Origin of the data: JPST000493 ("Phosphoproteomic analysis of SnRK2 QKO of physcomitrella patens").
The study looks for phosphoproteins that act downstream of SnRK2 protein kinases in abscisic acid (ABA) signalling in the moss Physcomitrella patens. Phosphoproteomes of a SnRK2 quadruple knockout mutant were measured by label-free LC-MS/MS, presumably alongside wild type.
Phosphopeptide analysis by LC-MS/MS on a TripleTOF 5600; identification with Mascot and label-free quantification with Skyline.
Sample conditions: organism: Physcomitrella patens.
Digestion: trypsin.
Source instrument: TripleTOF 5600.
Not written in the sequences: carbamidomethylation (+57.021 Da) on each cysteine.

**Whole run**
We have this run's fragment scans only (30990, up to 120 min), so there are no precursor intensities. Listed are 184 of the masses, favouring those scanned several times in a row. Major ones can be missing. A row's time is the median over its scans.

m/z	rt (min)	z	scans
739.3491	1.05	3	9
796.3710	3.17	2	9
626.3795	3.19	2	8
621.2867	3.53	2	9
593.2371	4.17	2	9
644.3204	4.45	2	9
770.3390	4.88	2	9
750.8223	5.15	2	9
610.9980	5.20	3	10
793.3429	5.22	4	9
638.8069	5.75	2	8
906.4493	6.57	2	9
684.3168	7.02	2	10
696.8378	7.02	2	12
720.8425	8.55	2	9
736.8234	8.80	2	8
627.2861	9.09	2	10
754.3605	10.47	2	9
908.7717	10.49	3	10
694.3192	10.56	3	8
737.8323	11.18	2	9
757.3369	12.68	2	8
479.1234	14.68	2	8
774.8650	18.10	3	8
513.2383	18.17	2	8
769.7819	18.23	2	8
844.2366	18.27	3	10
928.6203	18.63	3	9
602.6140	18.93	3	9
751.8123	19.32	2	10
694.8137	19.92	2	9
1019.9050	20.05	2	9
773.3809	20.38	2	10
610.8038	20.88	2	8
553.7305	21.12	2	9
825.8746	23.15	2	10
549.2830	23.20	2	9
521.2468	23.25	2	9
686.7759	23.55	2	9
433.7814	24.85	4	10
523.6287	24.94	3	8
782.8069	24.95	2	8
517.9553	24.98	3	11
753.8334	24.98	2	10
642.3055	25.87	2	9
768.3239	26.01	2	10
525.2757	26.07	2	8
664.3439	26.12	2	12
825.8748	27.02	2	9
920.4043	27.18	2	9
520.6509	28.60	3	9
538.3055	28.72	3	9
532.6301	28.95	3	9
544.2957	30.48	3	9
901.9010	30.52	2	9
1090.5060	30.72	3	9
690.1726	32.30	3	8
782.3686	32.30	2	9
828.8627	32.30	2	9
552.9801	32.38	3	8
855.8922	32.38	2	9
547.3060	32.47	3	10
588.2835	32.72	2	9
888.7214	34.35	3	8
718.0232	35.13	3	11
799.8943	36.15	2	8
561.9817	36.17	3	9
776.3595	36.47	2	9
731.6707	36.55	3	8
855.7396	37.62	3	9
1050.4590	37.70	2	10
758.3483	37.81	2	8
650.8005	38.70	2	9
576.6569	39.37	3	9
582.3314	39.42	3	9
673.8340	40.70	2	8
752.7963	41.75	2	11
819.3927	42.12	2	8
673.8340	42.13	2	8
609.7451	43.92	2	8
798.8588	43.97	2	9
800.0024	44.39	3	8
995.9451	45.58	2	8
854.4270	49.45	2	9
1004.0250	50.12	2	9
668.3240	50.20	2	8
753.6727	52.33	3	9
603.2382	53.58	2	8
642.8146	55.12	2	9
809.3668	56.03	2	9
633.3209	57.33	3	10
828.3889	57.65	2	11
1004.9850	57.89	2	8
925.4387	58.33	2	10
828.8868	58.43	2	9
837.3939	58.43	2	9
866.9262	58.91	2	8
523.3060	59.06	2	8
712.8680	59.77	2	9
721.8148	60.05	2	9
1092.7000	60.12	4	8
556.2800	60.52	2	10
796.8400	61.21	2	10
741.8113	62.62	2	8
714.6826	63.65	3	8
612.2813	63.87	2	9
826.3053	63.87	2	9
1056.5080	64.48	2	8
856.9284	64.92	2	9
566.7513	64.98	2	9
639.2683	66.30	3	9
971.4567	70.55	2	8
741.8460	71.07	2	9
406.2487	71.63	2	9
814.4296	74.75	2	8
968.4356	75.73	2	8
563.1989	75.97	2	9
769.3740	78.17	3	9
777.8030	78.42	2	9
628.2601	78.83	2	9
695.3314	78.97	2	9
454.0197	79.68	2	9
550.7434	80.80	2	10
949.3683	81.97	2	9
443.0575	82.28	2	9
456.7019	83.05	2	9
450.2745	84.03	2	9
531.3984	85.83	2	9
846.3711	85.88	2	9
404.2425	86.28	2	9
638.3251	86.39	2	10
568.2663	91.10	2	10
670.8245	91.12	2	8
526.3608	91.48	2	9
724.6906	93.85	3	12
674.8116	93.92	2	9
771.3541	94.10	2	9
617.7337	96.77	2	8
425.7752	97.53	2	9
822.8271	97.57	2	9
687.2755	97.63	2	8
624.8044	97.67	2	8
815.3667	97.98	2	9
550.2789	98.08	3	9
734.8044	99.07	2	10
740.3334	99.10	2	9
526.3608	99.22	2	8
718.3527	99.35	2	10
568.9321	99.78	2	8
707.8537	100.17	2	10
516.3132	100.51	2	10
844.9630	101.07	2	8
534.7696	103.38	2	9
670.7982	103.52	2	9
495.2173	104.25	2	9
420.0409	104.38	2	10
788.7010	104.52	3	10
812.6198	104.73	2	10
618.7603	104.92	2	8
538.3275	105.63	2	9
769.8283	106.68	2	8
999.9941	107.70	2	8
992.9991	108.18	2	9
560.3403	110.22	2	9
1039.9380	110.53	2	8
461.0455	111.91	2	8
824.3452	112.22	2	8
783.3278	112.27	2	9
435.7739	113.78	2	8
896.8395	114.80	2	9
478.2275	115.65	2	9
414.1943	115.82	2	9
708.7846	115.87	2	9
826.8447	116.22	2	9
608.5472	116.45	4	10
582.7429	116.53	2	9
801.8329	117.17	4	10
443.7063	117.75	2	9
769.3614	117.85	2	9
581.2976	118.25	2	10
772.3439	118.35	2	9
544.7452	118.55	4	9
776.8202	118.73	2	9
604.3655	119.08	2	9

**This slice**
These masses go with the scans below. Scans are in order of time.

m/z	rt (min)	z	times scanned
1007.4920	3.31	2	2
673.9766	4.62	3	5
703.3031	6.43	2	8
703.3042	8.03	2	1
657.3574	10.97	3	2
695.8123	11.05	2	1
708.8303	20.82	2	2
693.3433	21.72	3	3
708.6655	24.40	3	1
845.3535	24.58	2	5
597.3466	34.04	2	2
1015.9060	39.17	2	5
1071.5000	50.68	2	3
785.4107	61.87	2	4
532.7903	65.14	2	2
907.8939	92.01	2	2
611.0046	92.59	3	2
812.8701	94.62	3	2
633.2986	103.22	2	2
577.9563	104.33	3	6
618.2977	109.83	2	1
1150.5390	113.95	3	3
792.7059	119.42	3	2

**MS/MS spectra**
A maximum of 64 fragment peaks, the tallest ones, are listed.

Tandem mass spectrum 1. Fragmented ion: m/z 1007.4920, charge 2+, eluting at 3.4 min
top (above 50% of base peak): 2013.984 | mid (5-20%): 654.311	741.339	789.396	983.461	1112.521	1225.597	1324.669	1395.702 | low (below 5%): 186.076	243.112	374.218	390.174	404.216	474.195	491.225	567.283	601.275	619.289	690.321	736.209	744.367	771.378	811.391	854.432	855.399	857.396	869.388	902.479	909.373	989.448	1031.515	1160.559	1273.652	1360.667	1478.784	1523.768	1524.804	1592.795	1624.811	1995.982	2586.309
Identified fragments:
y3 +QEK: 404.216
y4 +Y: 567.283
y5 +S: 654.311
y6 +S: 741.339
y7 +I: 854.432
y8 +E: 983.461
y9 +E: 1112.521
y10 +L: 1225.597
y11 +V: 1324.669
y12 +A: 1395.702
y13 +Q: 1523.768
y14 +T: 1624.811
b3 +GGQ: 243.112
b4 +F: 390.174
b5 +T: 491.225
b6 +Q: 619.289
b7 +A: 690.321
b8 +V: 789.396
b9 +L: 902.479
b10 +E: 1031.515
b11 +E: 1160.559
b12 +I: 1273.652
b13 +S: 1360.667
b5-NH3: 474.195
b6-H2O: 601.275
b8-H2O: 771.378
prec: 2013.984
Possible sequences:
#1 GGQFTQAVLEEISSYQEK - 0.99

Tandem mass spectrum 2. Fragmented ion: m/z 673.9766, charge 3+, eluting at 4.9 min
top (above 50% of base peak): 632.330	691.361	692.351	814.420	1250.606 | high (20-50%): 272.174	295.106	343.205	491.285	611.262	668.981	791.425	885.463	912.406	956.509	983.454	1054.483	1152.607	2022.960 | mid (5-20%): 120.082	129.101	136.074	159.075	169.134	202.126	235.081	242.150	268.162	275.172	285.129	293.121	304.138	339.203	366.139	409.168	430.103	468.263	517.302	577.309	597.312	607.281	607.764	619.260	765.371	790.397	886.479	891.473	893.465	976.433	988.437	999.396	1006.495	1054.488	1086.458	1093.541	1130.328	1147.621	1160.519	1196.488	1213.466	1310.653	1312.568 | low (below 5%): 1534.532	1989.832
Identified fragments:
y2 +PR: 272.174
y3 +A: 343.205
y5 +SF: 577.309
y6 +N: 691.361
y8 +TV: 891.473
b6: 632.330
b11-NH3: 1213.466
b12-NH3: 1312.568
F immonium: 120.082
Possible sequences:
#1 RSSTVTS(ph)ESNTVNSFAPR - 0.25
#2 RSSTVTSES(ph)NTVNSFAPR - 0.25
#3 RSS(ph)TVTSESNTVNSFAPR - 0.15
#4 RS(ph)STVTSESNTVNSFAPR - 0.15
The peaks do not settle the modification site.

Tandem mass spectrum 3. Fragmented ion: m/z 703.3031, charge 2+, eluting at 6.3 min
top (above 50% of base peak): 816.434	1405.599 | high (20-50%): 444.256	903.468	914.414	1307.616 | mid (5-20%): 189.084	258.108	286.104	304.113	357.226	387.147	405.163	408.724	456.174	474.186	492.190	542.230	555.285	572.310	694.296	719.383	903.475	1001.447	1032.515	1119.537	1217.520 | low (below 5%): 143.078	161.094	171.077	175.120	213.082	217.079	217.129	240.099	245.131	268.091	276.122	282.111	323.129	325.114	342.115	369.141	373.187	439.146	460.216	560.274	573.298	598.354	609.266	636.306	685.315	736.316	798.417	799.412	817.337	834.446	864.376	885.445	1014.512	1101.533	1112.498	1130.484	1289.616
Identified fragments:
y1 +R: 175.120
y2 +S(ph): 342.115
y4 +SI: 542.230
y7 +PFQ: 914.414
y8 +S: 1001.447
y9 +E: 1130.484
y10 +S: 1217.520
y10²⁺: 609.266
b2 +TS: 189.084
b3 +S: 276.122
b4 +E: 405.163
b5 +S: 492.190
b7 +PF: 736.316
b8 +Q: 864.376
y3-H3PO4: 357.226
y4-H3PO4: 444.256
y5-H3PO4: 572.310
y6-H3PO4: 719.383
y7-H3PO4: 816.434
y7-H3PO4²⁺: 408.724
y8-H3PO4: 903.468
y9-H3PO4: 1032.515
y9-H2O: 1112.498
y10-H3PO4: 1119.537
y10-H3PO4²⁺: 560.274
b2-H2O: 171.077
b3-H2O: 258.108
b4-H2O: 387.147
b5-H2O: 474.186
a2: 161.094
prec-H2O²⁺: 694.296
prec: 1405.599
internal SSE-H2O: 286.104
internal SSE: 304.113
internal PFQ: 373.187
Possible sequences:
#1 TSSESPFQSIS(ph)R - 0.95

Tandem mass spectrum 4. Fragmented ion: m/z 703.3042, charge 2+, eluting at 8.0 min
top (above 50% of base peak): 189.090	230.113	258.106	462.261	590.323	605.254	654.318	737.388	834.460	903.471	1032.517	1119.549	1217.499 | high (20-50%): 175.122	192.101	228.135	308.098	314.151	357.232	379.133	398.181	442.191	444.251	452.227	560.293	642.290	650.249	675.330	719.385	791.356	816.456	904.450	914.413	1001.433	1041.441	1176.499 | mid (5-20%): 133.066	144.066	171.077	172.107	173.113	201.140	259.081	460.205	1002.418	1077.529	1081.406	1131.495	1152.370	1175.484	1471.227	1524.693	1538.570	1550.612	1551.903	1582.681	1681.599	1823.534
Same precursor as scan 3, but 2 min later. A modification may sit on another residue here, which would move the fragments between the two sites. Recurring here: that scan's b2, y8 and y10.
Identified fragments:
y4: 462.261
y5 +Q: 590.323
y6 +F: 737.388
y7 +P: 834.460
y8 +S(ph): 1001.433
y10 +SE: 1217.499
b2 +TS: 189.090
y4-H2O: 444.251
y6-H2O: 719.385
y8-H3PO4: 903.471
y8-H3PO4²⁺: 452.227
y9-H3PO4: 1032.517
y10-H3PO4: 1119.549
b2-H2O: 171.077
b3-H2O: 258.106
prec-H3PO4²⁺: 654.318
Possible sequences:
#1 TSSES(ph)PFQSISR - 0.95

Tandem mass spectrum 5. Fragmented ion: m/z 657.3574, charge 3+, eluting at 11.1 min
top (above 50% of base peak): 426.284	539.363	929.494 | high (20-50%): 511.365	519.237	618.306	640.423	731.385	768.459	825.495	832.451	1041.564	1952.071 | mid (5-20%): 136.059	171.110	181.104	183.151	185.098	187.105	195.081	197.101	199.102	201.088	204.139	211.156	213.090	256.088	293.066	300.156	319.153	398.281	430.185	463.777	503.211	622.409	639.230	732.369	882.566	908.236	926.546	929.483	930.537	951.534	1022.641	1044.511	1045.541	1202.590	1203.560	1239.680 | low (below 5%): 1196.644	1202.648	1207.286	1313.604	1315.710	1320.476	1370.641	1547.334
Identified fragments:
y5: 519.237
y6 +V: 618.306
y7 +I: 731.385
y8 +T: 832.451
y9 +P: 929.494
y10 +D: 1044.511
y12 +GT: 1202.590
b4: 426.284
b5 +I: 539.363
b6 +T: 640.423
b7 +Q: 768.459
b8 +G: 825.495
b9 +T: 926.546
b9²⁺: 463.777
b10 +D: 1041.564
b12 +PT: 1239.680
y2-NH3: 187.105
y13-NH3: 1313.604
b6-H2O: 622.409
internal AE: 201.088
internal VAE: 300.156
Possible sequences:
#1 RVAVITQGTDPTIVAEDGK - 0.99

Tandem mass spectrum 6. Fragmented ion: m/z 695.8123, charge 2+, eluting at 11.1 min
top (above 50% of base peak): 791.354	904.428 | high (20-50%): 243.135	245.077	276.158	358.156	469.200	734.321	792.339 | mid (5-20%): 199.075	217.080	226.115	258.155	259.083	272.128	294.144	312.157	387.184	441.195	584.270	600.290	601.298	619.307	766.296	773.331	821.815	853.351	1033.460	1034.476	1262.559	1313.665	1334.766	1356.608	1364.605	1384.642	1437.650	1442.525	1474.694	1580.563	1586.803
Identified fragments:
y6: 734.321
y7 +G: 791.354
y8 +L: 904.428
y9 +E: 1033.460
b2 +ED: 245.077
b3 +L: 358.156
b5 +EL: 600.290
y7-H2O: 773.331
b4-H2O: 469.200
a2: 217.080
internal LE: 243.135
Possible sequences:
#1 EDLELGDEDEVK - 0.65
#2 EDLELGDVDEEK - 0.15
The evidence is split between these peptides.

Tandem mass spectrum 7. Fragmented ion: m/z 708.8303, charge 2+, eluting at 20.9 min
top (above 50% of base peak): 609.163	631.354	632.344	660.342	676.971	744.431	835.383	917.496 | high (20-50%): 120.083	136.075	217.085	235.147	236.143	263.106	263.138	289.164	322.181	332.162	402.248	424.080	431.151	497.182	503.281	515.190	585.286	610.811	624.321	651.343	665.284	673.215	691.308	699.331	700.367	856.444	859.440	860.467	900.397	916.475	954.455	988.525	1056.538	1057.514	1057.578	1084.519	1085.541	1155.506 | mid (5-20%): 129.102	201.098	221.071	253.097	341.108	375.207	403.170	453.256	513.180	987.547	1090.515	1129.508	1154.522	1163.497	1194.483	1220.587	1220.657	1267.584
Identified fragments:
y2 +NR: 289.164
y3 +L: 402.248
y5 +QT: 631.354
y6 +I: 744.431
y8 +GD: 916.475
y10 +S(ph)A: 1154.522
b2 +VY: 263.138
b6: 673.215
y10-H3PO4: 1056.538
b3-H3PO4: 332.162
a2: 235.147
Y immonium: 136.075
Possible sequences:
#1 VYS(ph)AGDIQTLNR - 0.99

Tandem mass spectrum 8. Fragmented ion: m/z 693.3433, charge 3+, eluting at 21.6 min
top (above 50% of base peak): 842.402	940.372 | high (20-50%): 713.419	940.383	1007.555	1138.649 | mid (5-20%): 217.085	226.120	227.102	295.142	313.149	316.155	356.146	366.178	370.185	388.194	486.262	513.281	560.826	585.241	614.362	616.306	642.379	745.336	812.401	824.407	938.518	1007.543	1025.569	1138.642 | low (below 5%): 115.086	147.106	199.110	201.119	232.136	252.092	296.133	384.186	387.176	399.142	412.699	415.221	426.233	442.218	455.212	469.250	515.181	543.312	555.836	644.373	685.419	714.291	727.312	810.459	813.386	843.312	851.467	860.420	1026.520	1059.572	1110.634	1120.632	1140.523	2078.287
Identified fragments:
y2 +GR: 232.136
y3 +S(ph): 399.142
y5 +VS: 585.241
y6 +E: 714.291
y7 +E: 843.312
y8 +P: 940.372
b5: 543.312
b6 +V: 642.379
b7 +A: 713.419
b8 +P: 810.459
b9 +Q: 938.518
b10 +S: 1025.569
b10²⁺: 513.281
b11 +I: 1138.649
y4-H3PO4: 388.194
y6-H3PO4: 616.306
y7-H3PO4: 745.336
y8-H3PO4: 842.402
b4-H2O: 426.233
b10-H2O: 1007.555
b11-H2O: 1120.632
b11-H2O²⁺: 560.826
a7: 685.419
internal PQ: 226.120
internal PE: 227.102
internal PQS-H2O: 295.142
internal PQS: 313.149
internal PEE: 356.146
internal APQS: 384.186
internal PEEV: 455.212
Possible sequences:
#1 KVSEVVAPQSIPEEVSS(ph)GR - 0.80
#2 KVSEVVAPQSIPEEVS(ph)SGR - 0.15
The peaks do not settle the modification site.

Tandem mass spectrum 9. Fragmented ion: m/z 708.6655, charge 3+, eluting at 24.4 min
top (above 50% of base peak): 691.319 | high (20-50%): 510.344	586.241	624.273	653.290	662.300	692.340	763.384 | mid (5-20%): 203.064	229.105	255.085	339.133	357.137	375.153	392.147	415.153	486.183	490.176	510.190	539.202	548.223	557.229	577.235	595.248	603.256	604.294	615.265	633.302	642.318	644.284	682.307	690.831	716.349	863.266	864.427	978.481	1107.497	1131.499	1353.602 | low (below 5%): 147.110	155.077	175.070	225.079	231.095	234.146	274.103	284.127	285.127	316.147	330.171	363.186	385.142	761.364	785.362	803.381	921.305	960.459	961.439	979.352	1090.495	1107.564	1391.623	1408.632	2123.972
Identified fragments:
y1 +K: 147.110
y2 +S: 234.146
y3 +E: 363.186
y6 +SEL: 692.340
y7 +A: 763.384
y8 +T: 864.427
y9 +N: 978.481
y10 +E: 1107.497
y13 +SDV: 1408.632
y14²⁺ +L: 761.364
b2 +SD: 203.064
b3 +A: 274.103
b4 +T: 375.153
b6 +EV: 603.256
b7 +L: 716.349
b8 +S: 803.381
y9-H2O: 960.459
y9-NH3: 961.439
y10-NH3: 1090.495
y13-NH3: 1391.623
b4-H2O: 357.137
b5-H2O: 486.183
b8-H2O: 785.362
a2: 175.070
prec: 2123.972
internal LSD: 316.147
Possible sequences:
#1 SDATEVLSDVENTASELESK - 0.99

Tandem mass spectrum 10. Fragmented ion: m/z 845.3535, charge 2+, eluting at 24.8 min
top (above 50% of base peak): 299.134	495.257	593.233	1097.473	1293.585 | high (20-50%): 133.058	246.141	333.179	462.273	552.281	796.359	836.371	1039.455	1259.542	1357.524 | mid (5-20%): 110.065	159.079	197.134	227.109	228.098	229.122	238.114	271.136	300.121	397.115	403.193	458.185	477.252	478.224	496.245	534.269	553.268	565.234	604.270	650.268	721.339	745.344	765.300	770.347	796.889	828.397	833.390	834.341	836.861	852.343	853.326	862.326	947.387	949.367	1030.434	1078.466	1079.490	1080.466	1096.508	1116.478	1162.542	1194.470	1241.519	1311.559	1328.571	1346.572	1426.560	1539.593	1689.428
Identified fragments:
y2 +LN: 246.141
y3 +S: 333.179
y4 +Y: 496.245
y5 +G: 553.268
y11: 1097.473
y13 +PV: 1293.585
b2 +TG: 159.079
b4 +S(ph)A: 397.115
b6 +PV: 593.233
b9 +GPD: 862.326
b10 +S: 949.367
b13 +STG: 1194.470
b14 +Y: 1357.524
y2-NH3: 229.122
y4-H2O: 478.224
y11-NH3: 1080.466
b3-H3PO4: 228.098
b4-H3PO4: 299.134
b6-H3PO4: 495.257
b7-H3PO4: 552.281
b12-H3PO4: 1039.455
b13-H3PO4: 1096.508
b14-H3PO4: 1259.542
b15-H3PO4: 1346.572
b15-H2O: 1426.560
a9: 834.341
prec-H3PO4²⁺: 796.359
internal PDS: 300.121
Possible sequences:
#1 TGS(ph)APVGPDSSTGYSLN - 0.60
#2 T(ph)GSAPVGPDSSTGYSLN - 0.40
The peaks do not settle the modification site.

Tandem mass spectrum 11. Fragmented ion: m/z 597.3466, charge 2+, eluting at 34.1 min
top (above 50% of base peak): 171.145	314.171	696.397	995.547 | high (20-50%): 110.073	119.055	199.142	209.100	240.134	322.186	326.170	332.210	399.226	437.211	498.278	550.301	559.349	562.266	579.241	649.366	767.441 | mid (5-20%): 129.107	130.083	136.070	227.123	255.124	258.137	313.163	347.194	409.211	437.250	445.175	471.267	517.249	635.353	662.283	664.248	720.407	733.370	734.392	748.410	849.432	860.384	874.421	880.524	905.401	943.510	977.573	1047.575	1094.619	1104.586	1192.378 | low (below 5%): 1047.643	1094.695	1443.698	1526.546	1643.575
Identified fragments:
y3 +AEK: 347.194
y5 +IV: 559.349
y6 +H: 696.397
y7 +A: 767.441
y8 +L: 880.524
y9 +D: 995.547
y9²⁺: 498.278
y10 +V: 1094.619
b2 +VV: 199.142
b3 +D: 314.171
b6 +LAH: 635.353
b10: 1047.575
internal LAH: 322.186
internal VDLA: 399.226
internal DLAH: 437.211
H immonium: 110.073
Possible sequences:
#1 VVDLAHIVAEK - 0.99

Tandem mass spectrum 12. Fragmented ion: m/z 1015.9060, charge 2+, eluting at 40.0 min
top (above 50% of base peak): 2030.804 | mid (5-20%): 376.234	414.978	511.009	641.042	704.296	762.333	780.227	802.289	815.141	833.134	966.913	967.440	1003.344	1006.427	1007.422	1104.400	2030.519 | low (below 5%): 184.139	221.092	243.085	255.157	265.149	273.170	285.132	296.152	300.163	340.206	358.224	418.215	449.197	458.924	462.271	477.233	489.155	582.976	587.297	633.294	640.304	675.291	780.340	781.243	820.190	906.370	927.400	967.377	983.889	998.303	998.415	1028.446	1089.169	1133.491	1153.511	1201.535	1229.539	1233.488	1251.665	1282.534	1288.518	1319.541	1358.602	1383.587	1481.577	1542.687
Identified fragments:
y3 +S(ph)M(ox)R: 489.155
y6 +PSE: 802.289
y8 +SN: 1003.344
y9 +T: 1104.400
y12 +TEF: 1481.577
b2 +YG: 221.092
b4 +LD: 449.197
b7 +TTE: 780.340
b8 +F: 927.400
b9 +T: 1028.446
b11 +SN: 1229.539
b14 +PSE: 1542.687
y6-H3PO4: 704.296
y9-H3PO4: 1006.427
y10-H3PO4: 1153.511
y11-H3PO4: 1282.534
y12-H3PO4: 1383.587
b6-H2O: 633.294
b7-H2O: 762.333
a11: 1201.535
prec-H3PO4²⁺: 966.913
prec: 2030.804
Possible sequences:
#1 YGLDTTEFTSNPSES(ph)M(ox)R - 0.95
#2 YGLDTTEFTSNPS(ph)ESM(ox)R - 0.05
The peaks do not settle the modification site.

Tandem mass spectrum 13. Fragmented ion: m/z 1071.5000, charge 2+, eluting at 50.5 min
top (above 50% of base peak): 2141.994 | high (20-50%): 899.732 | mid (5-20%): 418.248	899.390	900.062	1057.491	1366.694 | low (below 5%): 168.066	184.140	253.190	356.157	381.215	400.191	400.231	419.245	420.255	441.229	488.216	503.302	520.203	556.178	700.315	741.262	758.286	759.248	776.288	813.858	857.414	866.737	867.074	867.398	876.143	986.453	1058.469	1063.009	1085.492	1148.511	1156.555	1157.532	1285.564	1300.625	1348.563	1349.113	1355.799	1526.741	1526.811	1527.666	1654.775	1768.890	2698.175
Identified fragments:
y3 +SFK: 381.215
y8: 857.414
y10 +AE: 1057.491
y13 +PIV: 1366.694
y14 +C: 1526.741
y15 +Q: 1654.775
b6: 488.216
b8 +QC: 776.288
b10 +PI: 986.453
b11 +V: 1085.492
b12 +A: 1156.555
b13 +E: 1285.564
b5-H2O: 356.157
b8-H2O: 758.286
prec: 2141.994
Possible sequences:
#1 GSGTANQCPIVAEGSGQFSFK - 0.90

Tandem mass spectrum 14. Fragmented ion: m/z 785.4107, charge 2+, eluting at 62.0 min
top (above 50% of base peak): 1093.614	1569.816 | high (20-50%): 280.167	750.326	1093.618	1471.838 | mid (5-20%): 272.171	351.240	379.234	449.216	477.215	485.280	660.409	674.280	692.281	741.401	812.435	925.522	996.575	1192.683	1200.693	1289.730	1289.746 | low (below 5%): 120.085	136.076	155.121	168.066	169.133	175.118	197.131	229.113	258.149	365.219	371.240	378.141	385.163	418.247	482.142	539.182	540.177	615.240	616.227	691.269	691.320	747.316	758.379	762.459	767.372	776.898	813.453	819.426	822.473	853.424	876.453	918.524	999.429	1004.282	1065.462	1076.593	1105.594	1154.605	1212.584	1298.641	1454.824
Identified fragments:
y1 +R: 175.118
y2 +P: 272.171
y3 +V: 371.240
y4 +N: 485.280
y6 +QQ: 741.401
y7 +A: 812.435
y8 +L: 925.522
y9 +A: 996.575
y10 +P: 1093.614
y11 +V: 1192.683
y12 +P: 1289.730
b3 +S(ph)LP: 378.141
b4 +V: 477.215
b7 +PAL: 758.379
b12: 1298.641
y10-NH3: 1076.593
b3-H3PO4: 280.167
b4-H3PO4: 379.234
b7-H3PO4: 660.409
b12-H3PO4: 1200.693
a4: 449.216
prec-NH3²⁺: 776.898
prec: 1569.816
internal PVPA: 365.219
Possible sequences:
#1 S(ph)LPVPALAQQNVPR - 0.99

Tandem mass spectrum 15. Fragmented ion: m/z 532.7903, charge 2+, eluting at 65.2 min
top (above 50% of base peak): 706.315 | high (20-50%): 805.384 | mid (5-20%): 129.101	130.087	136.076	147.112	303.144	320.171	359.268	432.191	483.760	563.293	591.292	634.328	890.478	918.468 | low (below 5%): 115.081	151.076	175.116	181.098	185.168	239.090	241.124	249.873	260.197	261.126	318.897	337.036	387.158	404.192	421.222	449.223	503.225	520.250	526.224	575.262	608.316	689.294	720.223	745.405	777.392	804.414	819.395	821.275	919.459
Identified fragments:
y1 +K: 147.112
y2 +I: 260.197
y3 +V: 359.268
y7: 745.405
b2 +YR: 320.171
b3 +E: 449.223
b4 +A: 520.250
b5 +A: 591.292
b6 +D: 706.315
b7 +V: 805.384
b8 +I: 918.468
y1-H2O: 129.101
y1-NH3: 130.087
b2-NH3: 303.144
b3-NH3: 432.191
b4-NH3: 503.225
b6-NH3: 689.294
a3: 421.222
a5: 563.293
a7: 777.392
a8: 890.478
Y immonium: 136.076
Possible sequences:
#1 YREAADVIK - 0.99

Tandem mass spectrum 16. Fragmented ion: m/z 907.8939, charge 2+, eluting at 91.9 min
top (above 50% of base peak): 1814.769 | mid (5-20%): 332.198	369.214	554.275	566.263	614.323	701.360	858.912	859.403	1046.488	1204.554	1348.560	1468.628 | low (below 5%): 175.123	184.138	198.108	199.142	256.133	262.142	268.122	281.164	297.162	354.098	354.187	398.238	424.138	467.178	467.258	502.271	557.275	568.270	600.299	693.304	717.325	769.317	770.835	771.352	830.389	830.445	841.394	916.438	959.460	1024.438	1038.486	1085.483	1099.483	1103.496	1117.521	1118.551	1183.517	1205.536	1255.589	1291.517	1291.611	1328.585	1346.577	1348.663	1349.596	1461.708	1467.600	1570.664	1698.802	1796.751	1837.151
Identified fragments:
y3 +QGK: 332.198
y6 +GPQ: 614.323
y7 +S: 701.360
y8 +E: 830.389
y9 +E: 959.460
y10 +S: 1046.488
y11 +A: 1117.521
y12 +S: 1204.554
y13 +S: 1291.611
y15 +LG: 1461.708
b8: 769.317
y11-H2O: 1099.483
b3-H3PO4: 256.133
b4-H3PO4: 369.214
b7-H3PO4: 600.299
b12-H3PO4: 1103.496
prec-H3PO4²⁺: 858.912
Possible sequences:
#1 S(ph)VSLGSSASEESGPQQGK - 0.55
#2 SVS(ph)LGSSASEESGPQQGK - 0.35
#3 SVSLGS(ph)SASEESGPQQGK - 0.10
The peaks do not settle the modification site.

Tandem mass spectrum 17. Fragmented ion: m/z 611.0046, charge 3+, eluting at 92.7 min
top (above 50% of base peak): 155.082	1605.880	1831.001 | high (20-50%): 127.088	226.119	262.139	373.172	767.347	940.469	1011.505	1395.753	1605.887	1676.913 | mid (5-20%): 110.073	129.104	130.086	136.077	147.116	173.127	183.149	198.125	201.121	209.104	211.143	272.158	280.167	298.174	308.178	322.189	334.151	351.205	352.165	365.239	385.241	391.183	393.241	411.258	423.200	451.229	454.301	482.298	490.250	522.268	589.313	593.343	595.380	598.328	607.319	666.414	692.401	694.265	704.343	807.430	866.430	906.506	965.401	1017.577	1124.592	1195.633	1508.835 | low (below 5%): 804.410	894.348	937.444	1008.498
Identified fragments:
y2 +DK: 262.139
y3 +E: 391.183
y4 +V: 490.250
y5 +V: 589.313
y6 +D: 704.343
y8 +HV: 940.469
y9 +A: 1011.505
y10 +L: 1124.592
y11 +A: 1195.633
y11²⁺: 598.328
y13 +SL: 1395.753
y14 +L: 1508.835
y15 +P: 1605.887
y16 +A: 1676.913
b2 +GP: 155.082
b3 +A: 226.119
y1-H2O: 129.104
y1-NH3: 130.086
y3-H2O: 373.172
a2: 127.088
a3: 198.125
prec: 1831.001
internal PL-CO: 183.149
internal AH: 209.104
internal PL: 211.143
internal SLA: 272.158
internal PLS-H2O: 280.167
internal PLS: 298.174
internal LAH: 322.189
internal PLSL: 411.258
internal AHVD: 423.200
internal HVDV: 451.229
internal PLSLA: 482.298
internal PLSLAL: 595.380
H immonium: 110.073
Possible sequences:
#1 GPAPLSLALAHVDVVEDK - 0.99

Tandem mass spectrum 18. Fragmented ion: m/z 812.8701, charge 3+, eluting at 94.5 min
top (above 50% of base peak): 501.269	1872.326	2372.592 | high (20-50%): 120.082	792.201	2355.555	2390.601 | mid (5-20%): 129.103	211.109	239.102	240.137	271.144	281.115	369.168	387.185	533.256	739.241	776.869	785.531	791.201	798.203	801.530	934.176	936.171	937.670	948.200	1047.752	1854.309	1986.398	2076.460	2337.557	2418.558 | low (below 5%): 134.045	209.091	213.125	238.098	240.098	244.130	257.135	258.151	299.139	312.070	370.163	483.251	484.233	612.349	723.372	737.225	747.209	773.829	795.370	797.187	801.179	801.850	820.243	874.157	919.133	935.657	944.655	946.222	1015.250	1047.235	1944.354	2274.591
Identified fragments: none
Possible sequences: not identified

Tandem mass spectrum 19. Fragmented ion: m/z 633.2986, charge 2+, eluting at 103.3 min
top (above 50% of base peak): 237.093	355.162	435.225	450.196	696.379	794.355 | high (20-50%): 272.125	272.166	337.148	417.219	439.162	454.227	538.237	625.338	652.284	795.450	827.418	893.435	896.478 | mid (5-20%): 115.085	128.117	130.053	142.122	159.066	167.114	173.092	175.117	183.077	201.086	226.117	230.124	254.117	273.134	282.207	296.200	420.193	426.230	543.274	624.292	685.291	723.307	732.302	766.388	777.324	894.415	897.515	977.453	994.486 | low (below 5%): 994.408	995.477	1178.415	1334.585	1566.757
Identified fragments:
y1 +R: 175.117
y2 +P: 272.166
y3 +S(ph): 439.162
y4 +V: 538.237
y5 +N: 652.284
y6 +A: 723.307
y7 +A: 794.355
y8 +V: 893.435
y9 +T: 994.486
b2 +(ac)-GT: 201.086
b3 +A: 272.125
b6 +TVA: 543.274
b9 +ANV: 827.418
b10 +S(ph): 994.408
y6-H3PO4: 625.338
y7-H3PO4: 696.379
y7-NH3: 777.324
y8-H3PO4: 795.450
y9-H3PO4: 896.478
y9-NH3: 977.453
b2-H2O: 183.077
b3-H2O: 254.117
b4-H2O: 355.162
b5-H2O: 454.227
a2: 173.092
prec-H2O²⁺: 624.292
Possible sequences:
#1 (ac)-GTATVAANVS(ph)PR - 0.99

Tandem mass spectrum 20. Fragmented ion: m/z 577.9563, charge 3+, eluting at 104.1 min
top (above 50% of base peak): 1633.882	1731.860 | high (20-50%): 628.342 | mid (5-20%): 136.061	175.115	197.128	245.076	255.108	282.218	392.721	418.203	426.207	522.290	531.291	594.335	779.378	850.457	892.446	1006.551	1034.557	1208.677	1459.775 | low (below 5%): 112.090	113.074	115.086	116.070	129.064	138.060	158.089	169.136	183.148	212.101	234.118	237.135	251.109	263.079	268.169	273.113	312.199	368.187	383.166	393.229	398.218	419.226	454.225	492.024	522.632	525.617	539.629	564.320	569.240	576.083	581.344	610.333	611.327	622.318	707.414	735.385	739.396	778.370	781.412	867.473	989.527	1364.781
Identified fragments:
y4: 418.203
y5 +I: 531.291
y6 +P: 628.342
y7²⁺ +R: 392.721
y11: 1208.677
y12 +R: 1364.781
y14³⁺ +AE: 522.290
b14²⁺: 779.378
y6-H2O: 610.333
y6-NH3: 611.327
b4-H3PO4: 426.207
b8-H3PO4: 850.457
b9-H3PO4: 1006.551
b14-H3PO4: 1459.775
prec: 1731.860
internal PIG: 268.169
internal PVLDR: 581.344
Possible sequences:
#1 S(ph)AERPVLDRPIGADR - 0.99

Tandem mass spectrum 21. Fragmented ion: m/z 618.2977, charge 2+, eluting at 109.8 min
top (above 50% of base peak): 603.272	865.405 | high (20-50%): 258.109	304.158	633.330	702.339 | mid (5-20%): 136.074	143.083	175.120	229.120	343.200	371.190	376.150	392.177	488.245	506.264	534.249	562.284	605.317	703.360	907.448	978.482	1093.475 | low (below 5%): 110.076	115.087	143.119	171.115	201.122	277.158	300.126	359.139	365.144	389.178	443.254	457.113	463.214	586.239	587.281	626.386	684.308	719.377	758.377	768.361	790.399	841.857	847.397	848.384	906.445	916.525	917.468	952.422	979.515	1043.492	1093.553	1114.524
Identified fragments:
y1 +R: 175.120
y2 +E: 304.158
y5 +PSD: 603.272
y6 +V: 702.339
y7 +Y: 865.405
y8 +L: 978.482
b2 +AA: 143.083
b3 +D: 258.109
b4 +L: 371.190
b5 +Y: 534.249
b6 +V: 633.330
y5-NH3: 586.239
y7-H2O: 847.397
y7-NH3: 848.384
a2: 115.087
a4: 343.200
a5: 506.264
Y immonium: 136.074
Possible sequences:
#1 AADLYVPSDER - 0.99

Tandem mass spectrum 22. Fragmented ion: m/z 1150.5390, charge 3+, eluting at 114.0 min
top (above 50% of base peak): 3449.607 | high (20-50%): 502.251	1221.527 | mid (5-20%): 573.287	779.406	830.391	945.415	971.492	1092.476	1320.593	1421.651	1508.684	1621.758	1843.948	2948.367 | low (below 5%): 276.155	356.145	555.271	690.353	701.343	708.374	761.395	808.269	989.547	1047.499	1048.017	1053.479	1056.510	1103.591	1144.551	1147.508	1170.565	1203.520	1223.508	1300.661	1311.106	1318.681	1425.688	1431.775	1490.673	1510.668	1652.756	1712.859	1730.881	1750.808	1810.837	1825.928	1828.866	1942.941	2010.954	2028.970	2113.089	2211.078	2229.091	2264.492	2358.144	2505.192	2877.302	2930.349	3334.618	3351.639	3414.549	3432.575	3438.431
Identified fragments:
y2 +EK: 276.155
y4 +PE: 502.251
y5 +A: 573.287
y6 +Q: 701.343
y7 +E: 830.391
y8 +D: 945.415
y9 +F: 1092.476
y10 +E: 1221.527
y11 +V: 1320.593
y12 +T: 1421.651
y13 +S: 1508.684
y14 +L: 1621.758
y15 +E: 1750.808
b7: 708.374
b8 +A: 779.406
b10 +PI: 989.547
b11 +N: 1103.591
b13 +SQ: 1318.681
b14 +L: 1431.775
b17 +S(ph)TE: 1828.866
b19 +LS: 2028.970
b21 +TV: 2229.091
b22 +E: 2358.144
b23 +F: 2505.192
b26 +DEQ: 2877.302
b27 +A: 2948.367
y5-H2O: 555.271
y10-H2O: 1203.520
y13-H2O: 1490.673
b7-H2O: 690.353
b8-H2O: 761.395
b13-H2O: 1300.661
b17-H3PO4: 1730.881
b17-H2O: 1810.837
b18-H3PO4: 1843.948
b19-H2O: 2010.954
b20-H2O²⁺: 1056.510
b21-H2O: 2211.078
b22-H2O²⁺: 1170.565
b27-H2O: 2930.349
b27-H3PO4²⁺: 1425.688
prec-H2O³⁺: 1144.551
prec: 3449.607
internal PEE: 356.145
Possible sequences:
#1 EGLASIHAPINSQLS(ph)TELSTVEFDEQAPEEK - 0.90
#2 EGLASIHAPINSQLST(ph)ELSTVEFDEQAPEEK - 0.10
The peaks do not settle the modification site.

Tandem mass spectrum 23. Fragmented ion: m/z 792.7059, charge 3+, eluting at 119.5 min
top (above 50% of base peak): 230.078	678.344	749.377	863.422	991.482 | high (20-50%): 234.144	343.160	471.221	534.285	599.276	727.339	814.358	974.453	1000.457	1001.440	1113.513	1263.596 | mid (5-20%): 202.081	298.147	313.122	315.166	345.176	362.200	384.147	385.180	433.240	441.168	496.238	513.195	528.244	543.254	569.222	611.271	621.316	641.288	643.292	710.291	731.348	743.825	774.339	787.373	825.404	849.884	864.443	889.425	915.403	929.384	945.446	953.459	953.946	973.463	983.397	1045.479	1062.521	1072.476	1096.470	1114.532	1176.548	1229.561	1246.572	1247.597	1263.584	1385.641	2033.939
Identified fragments:
y2 +SK: 234.144
y3 +Q: 362.200
y4 +A: 433.240
y5 +T: 534.285
y6 +S: 621.316
y7 +G: 678.344
y8 +A: 749.377
y9 +N: 863.422
y10 +Q: 991.482
y10²⁺: 496.238
y11 +A: 1062.521
y12 +N: 1176.548
y13 +S: 1263.596
y17²⁺: 825.404
y18²⁺ +Q: 889.425
y20²⁺ +GA: 953.459
y21 +Q: 2033.939
b2 +DN: 230.078
b3 +L: 343.160
b4 +Q: 471.221
b5 +G: 528.244
b6 +A: 599.276
b7 +Q: 727.339
b8 +S: 814.358
b9 +D: 929.384
b11 +AI: 1113.513
b14 +SNA: 1385.641
y3-NH3: 345.176
y10-H2O: 973.463
y10-NH3: 974.453
y11-NH3: 1045.479
y13-NH3: 1246.572
b10-NH3: 983.397
b11-NH3: 1096.470
a2: 202.081
a3: 315.166
internal QGAQ: 385.180
Possible sequences:
#1 DNLQGAQSDAISNAQNAGSTAQSK - 0.99

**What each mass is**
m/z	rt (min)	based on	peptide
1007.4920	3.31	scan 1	GGQFTQAVLEEISSYQEK
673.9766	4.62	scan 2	RSSTVTS(ph)ESNTVNSFAPR (only a guess)
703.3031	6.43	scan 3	TSSESPFQSIS(ph)R
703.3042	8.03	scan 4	TSSES(ph)PFQSISR
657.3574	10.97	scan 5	RVAVITQGTDPTIVAEDGK
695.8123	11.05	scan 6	EDLELGDEDEVK (uncertain)
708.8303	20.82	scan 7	VYS(ph)AGDIQTLNR
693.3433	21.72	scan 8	KVSEVVAPQSIPEEVSS(ph)GR (site uncertain)
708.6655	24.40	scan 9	SDATEVLSDVENTASELESK
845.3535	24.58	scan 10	TGS(ph)APVGPDSSTGYSLN (site uncertain)
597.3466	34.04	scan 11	VVDLAHIVAEK
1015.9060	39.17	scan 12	YGLDTTEFTSNPSES(ph)M(ox)R (site uncertain)
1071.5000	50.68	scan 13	GSGTANQCPIVAEGSGQFSFK
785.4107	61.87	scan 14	S(ph)LPVPALAQQNVPR
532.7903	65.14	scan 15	YREAADVIK
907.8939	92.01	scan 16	S(ph)VSLGSSASEESGPQQGK (site uncertain)
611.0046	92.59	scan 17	GPAPLSLALAHVDVVEDK
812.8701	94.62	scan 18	not assigned
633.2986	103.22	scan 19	(ac)-GTATVAANVS(ph)PR
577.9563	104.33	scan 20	S(ph)AERPVLDRPIGADR
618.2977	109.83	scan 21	AADLYVPSDER
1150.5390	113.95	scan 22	EGLASIHAPINSQLS(ph)TELSTVEFDEQAPEEK (site uncertain)
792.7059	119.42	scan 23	DNLQGAQSDAISNAQNAGSTAQSK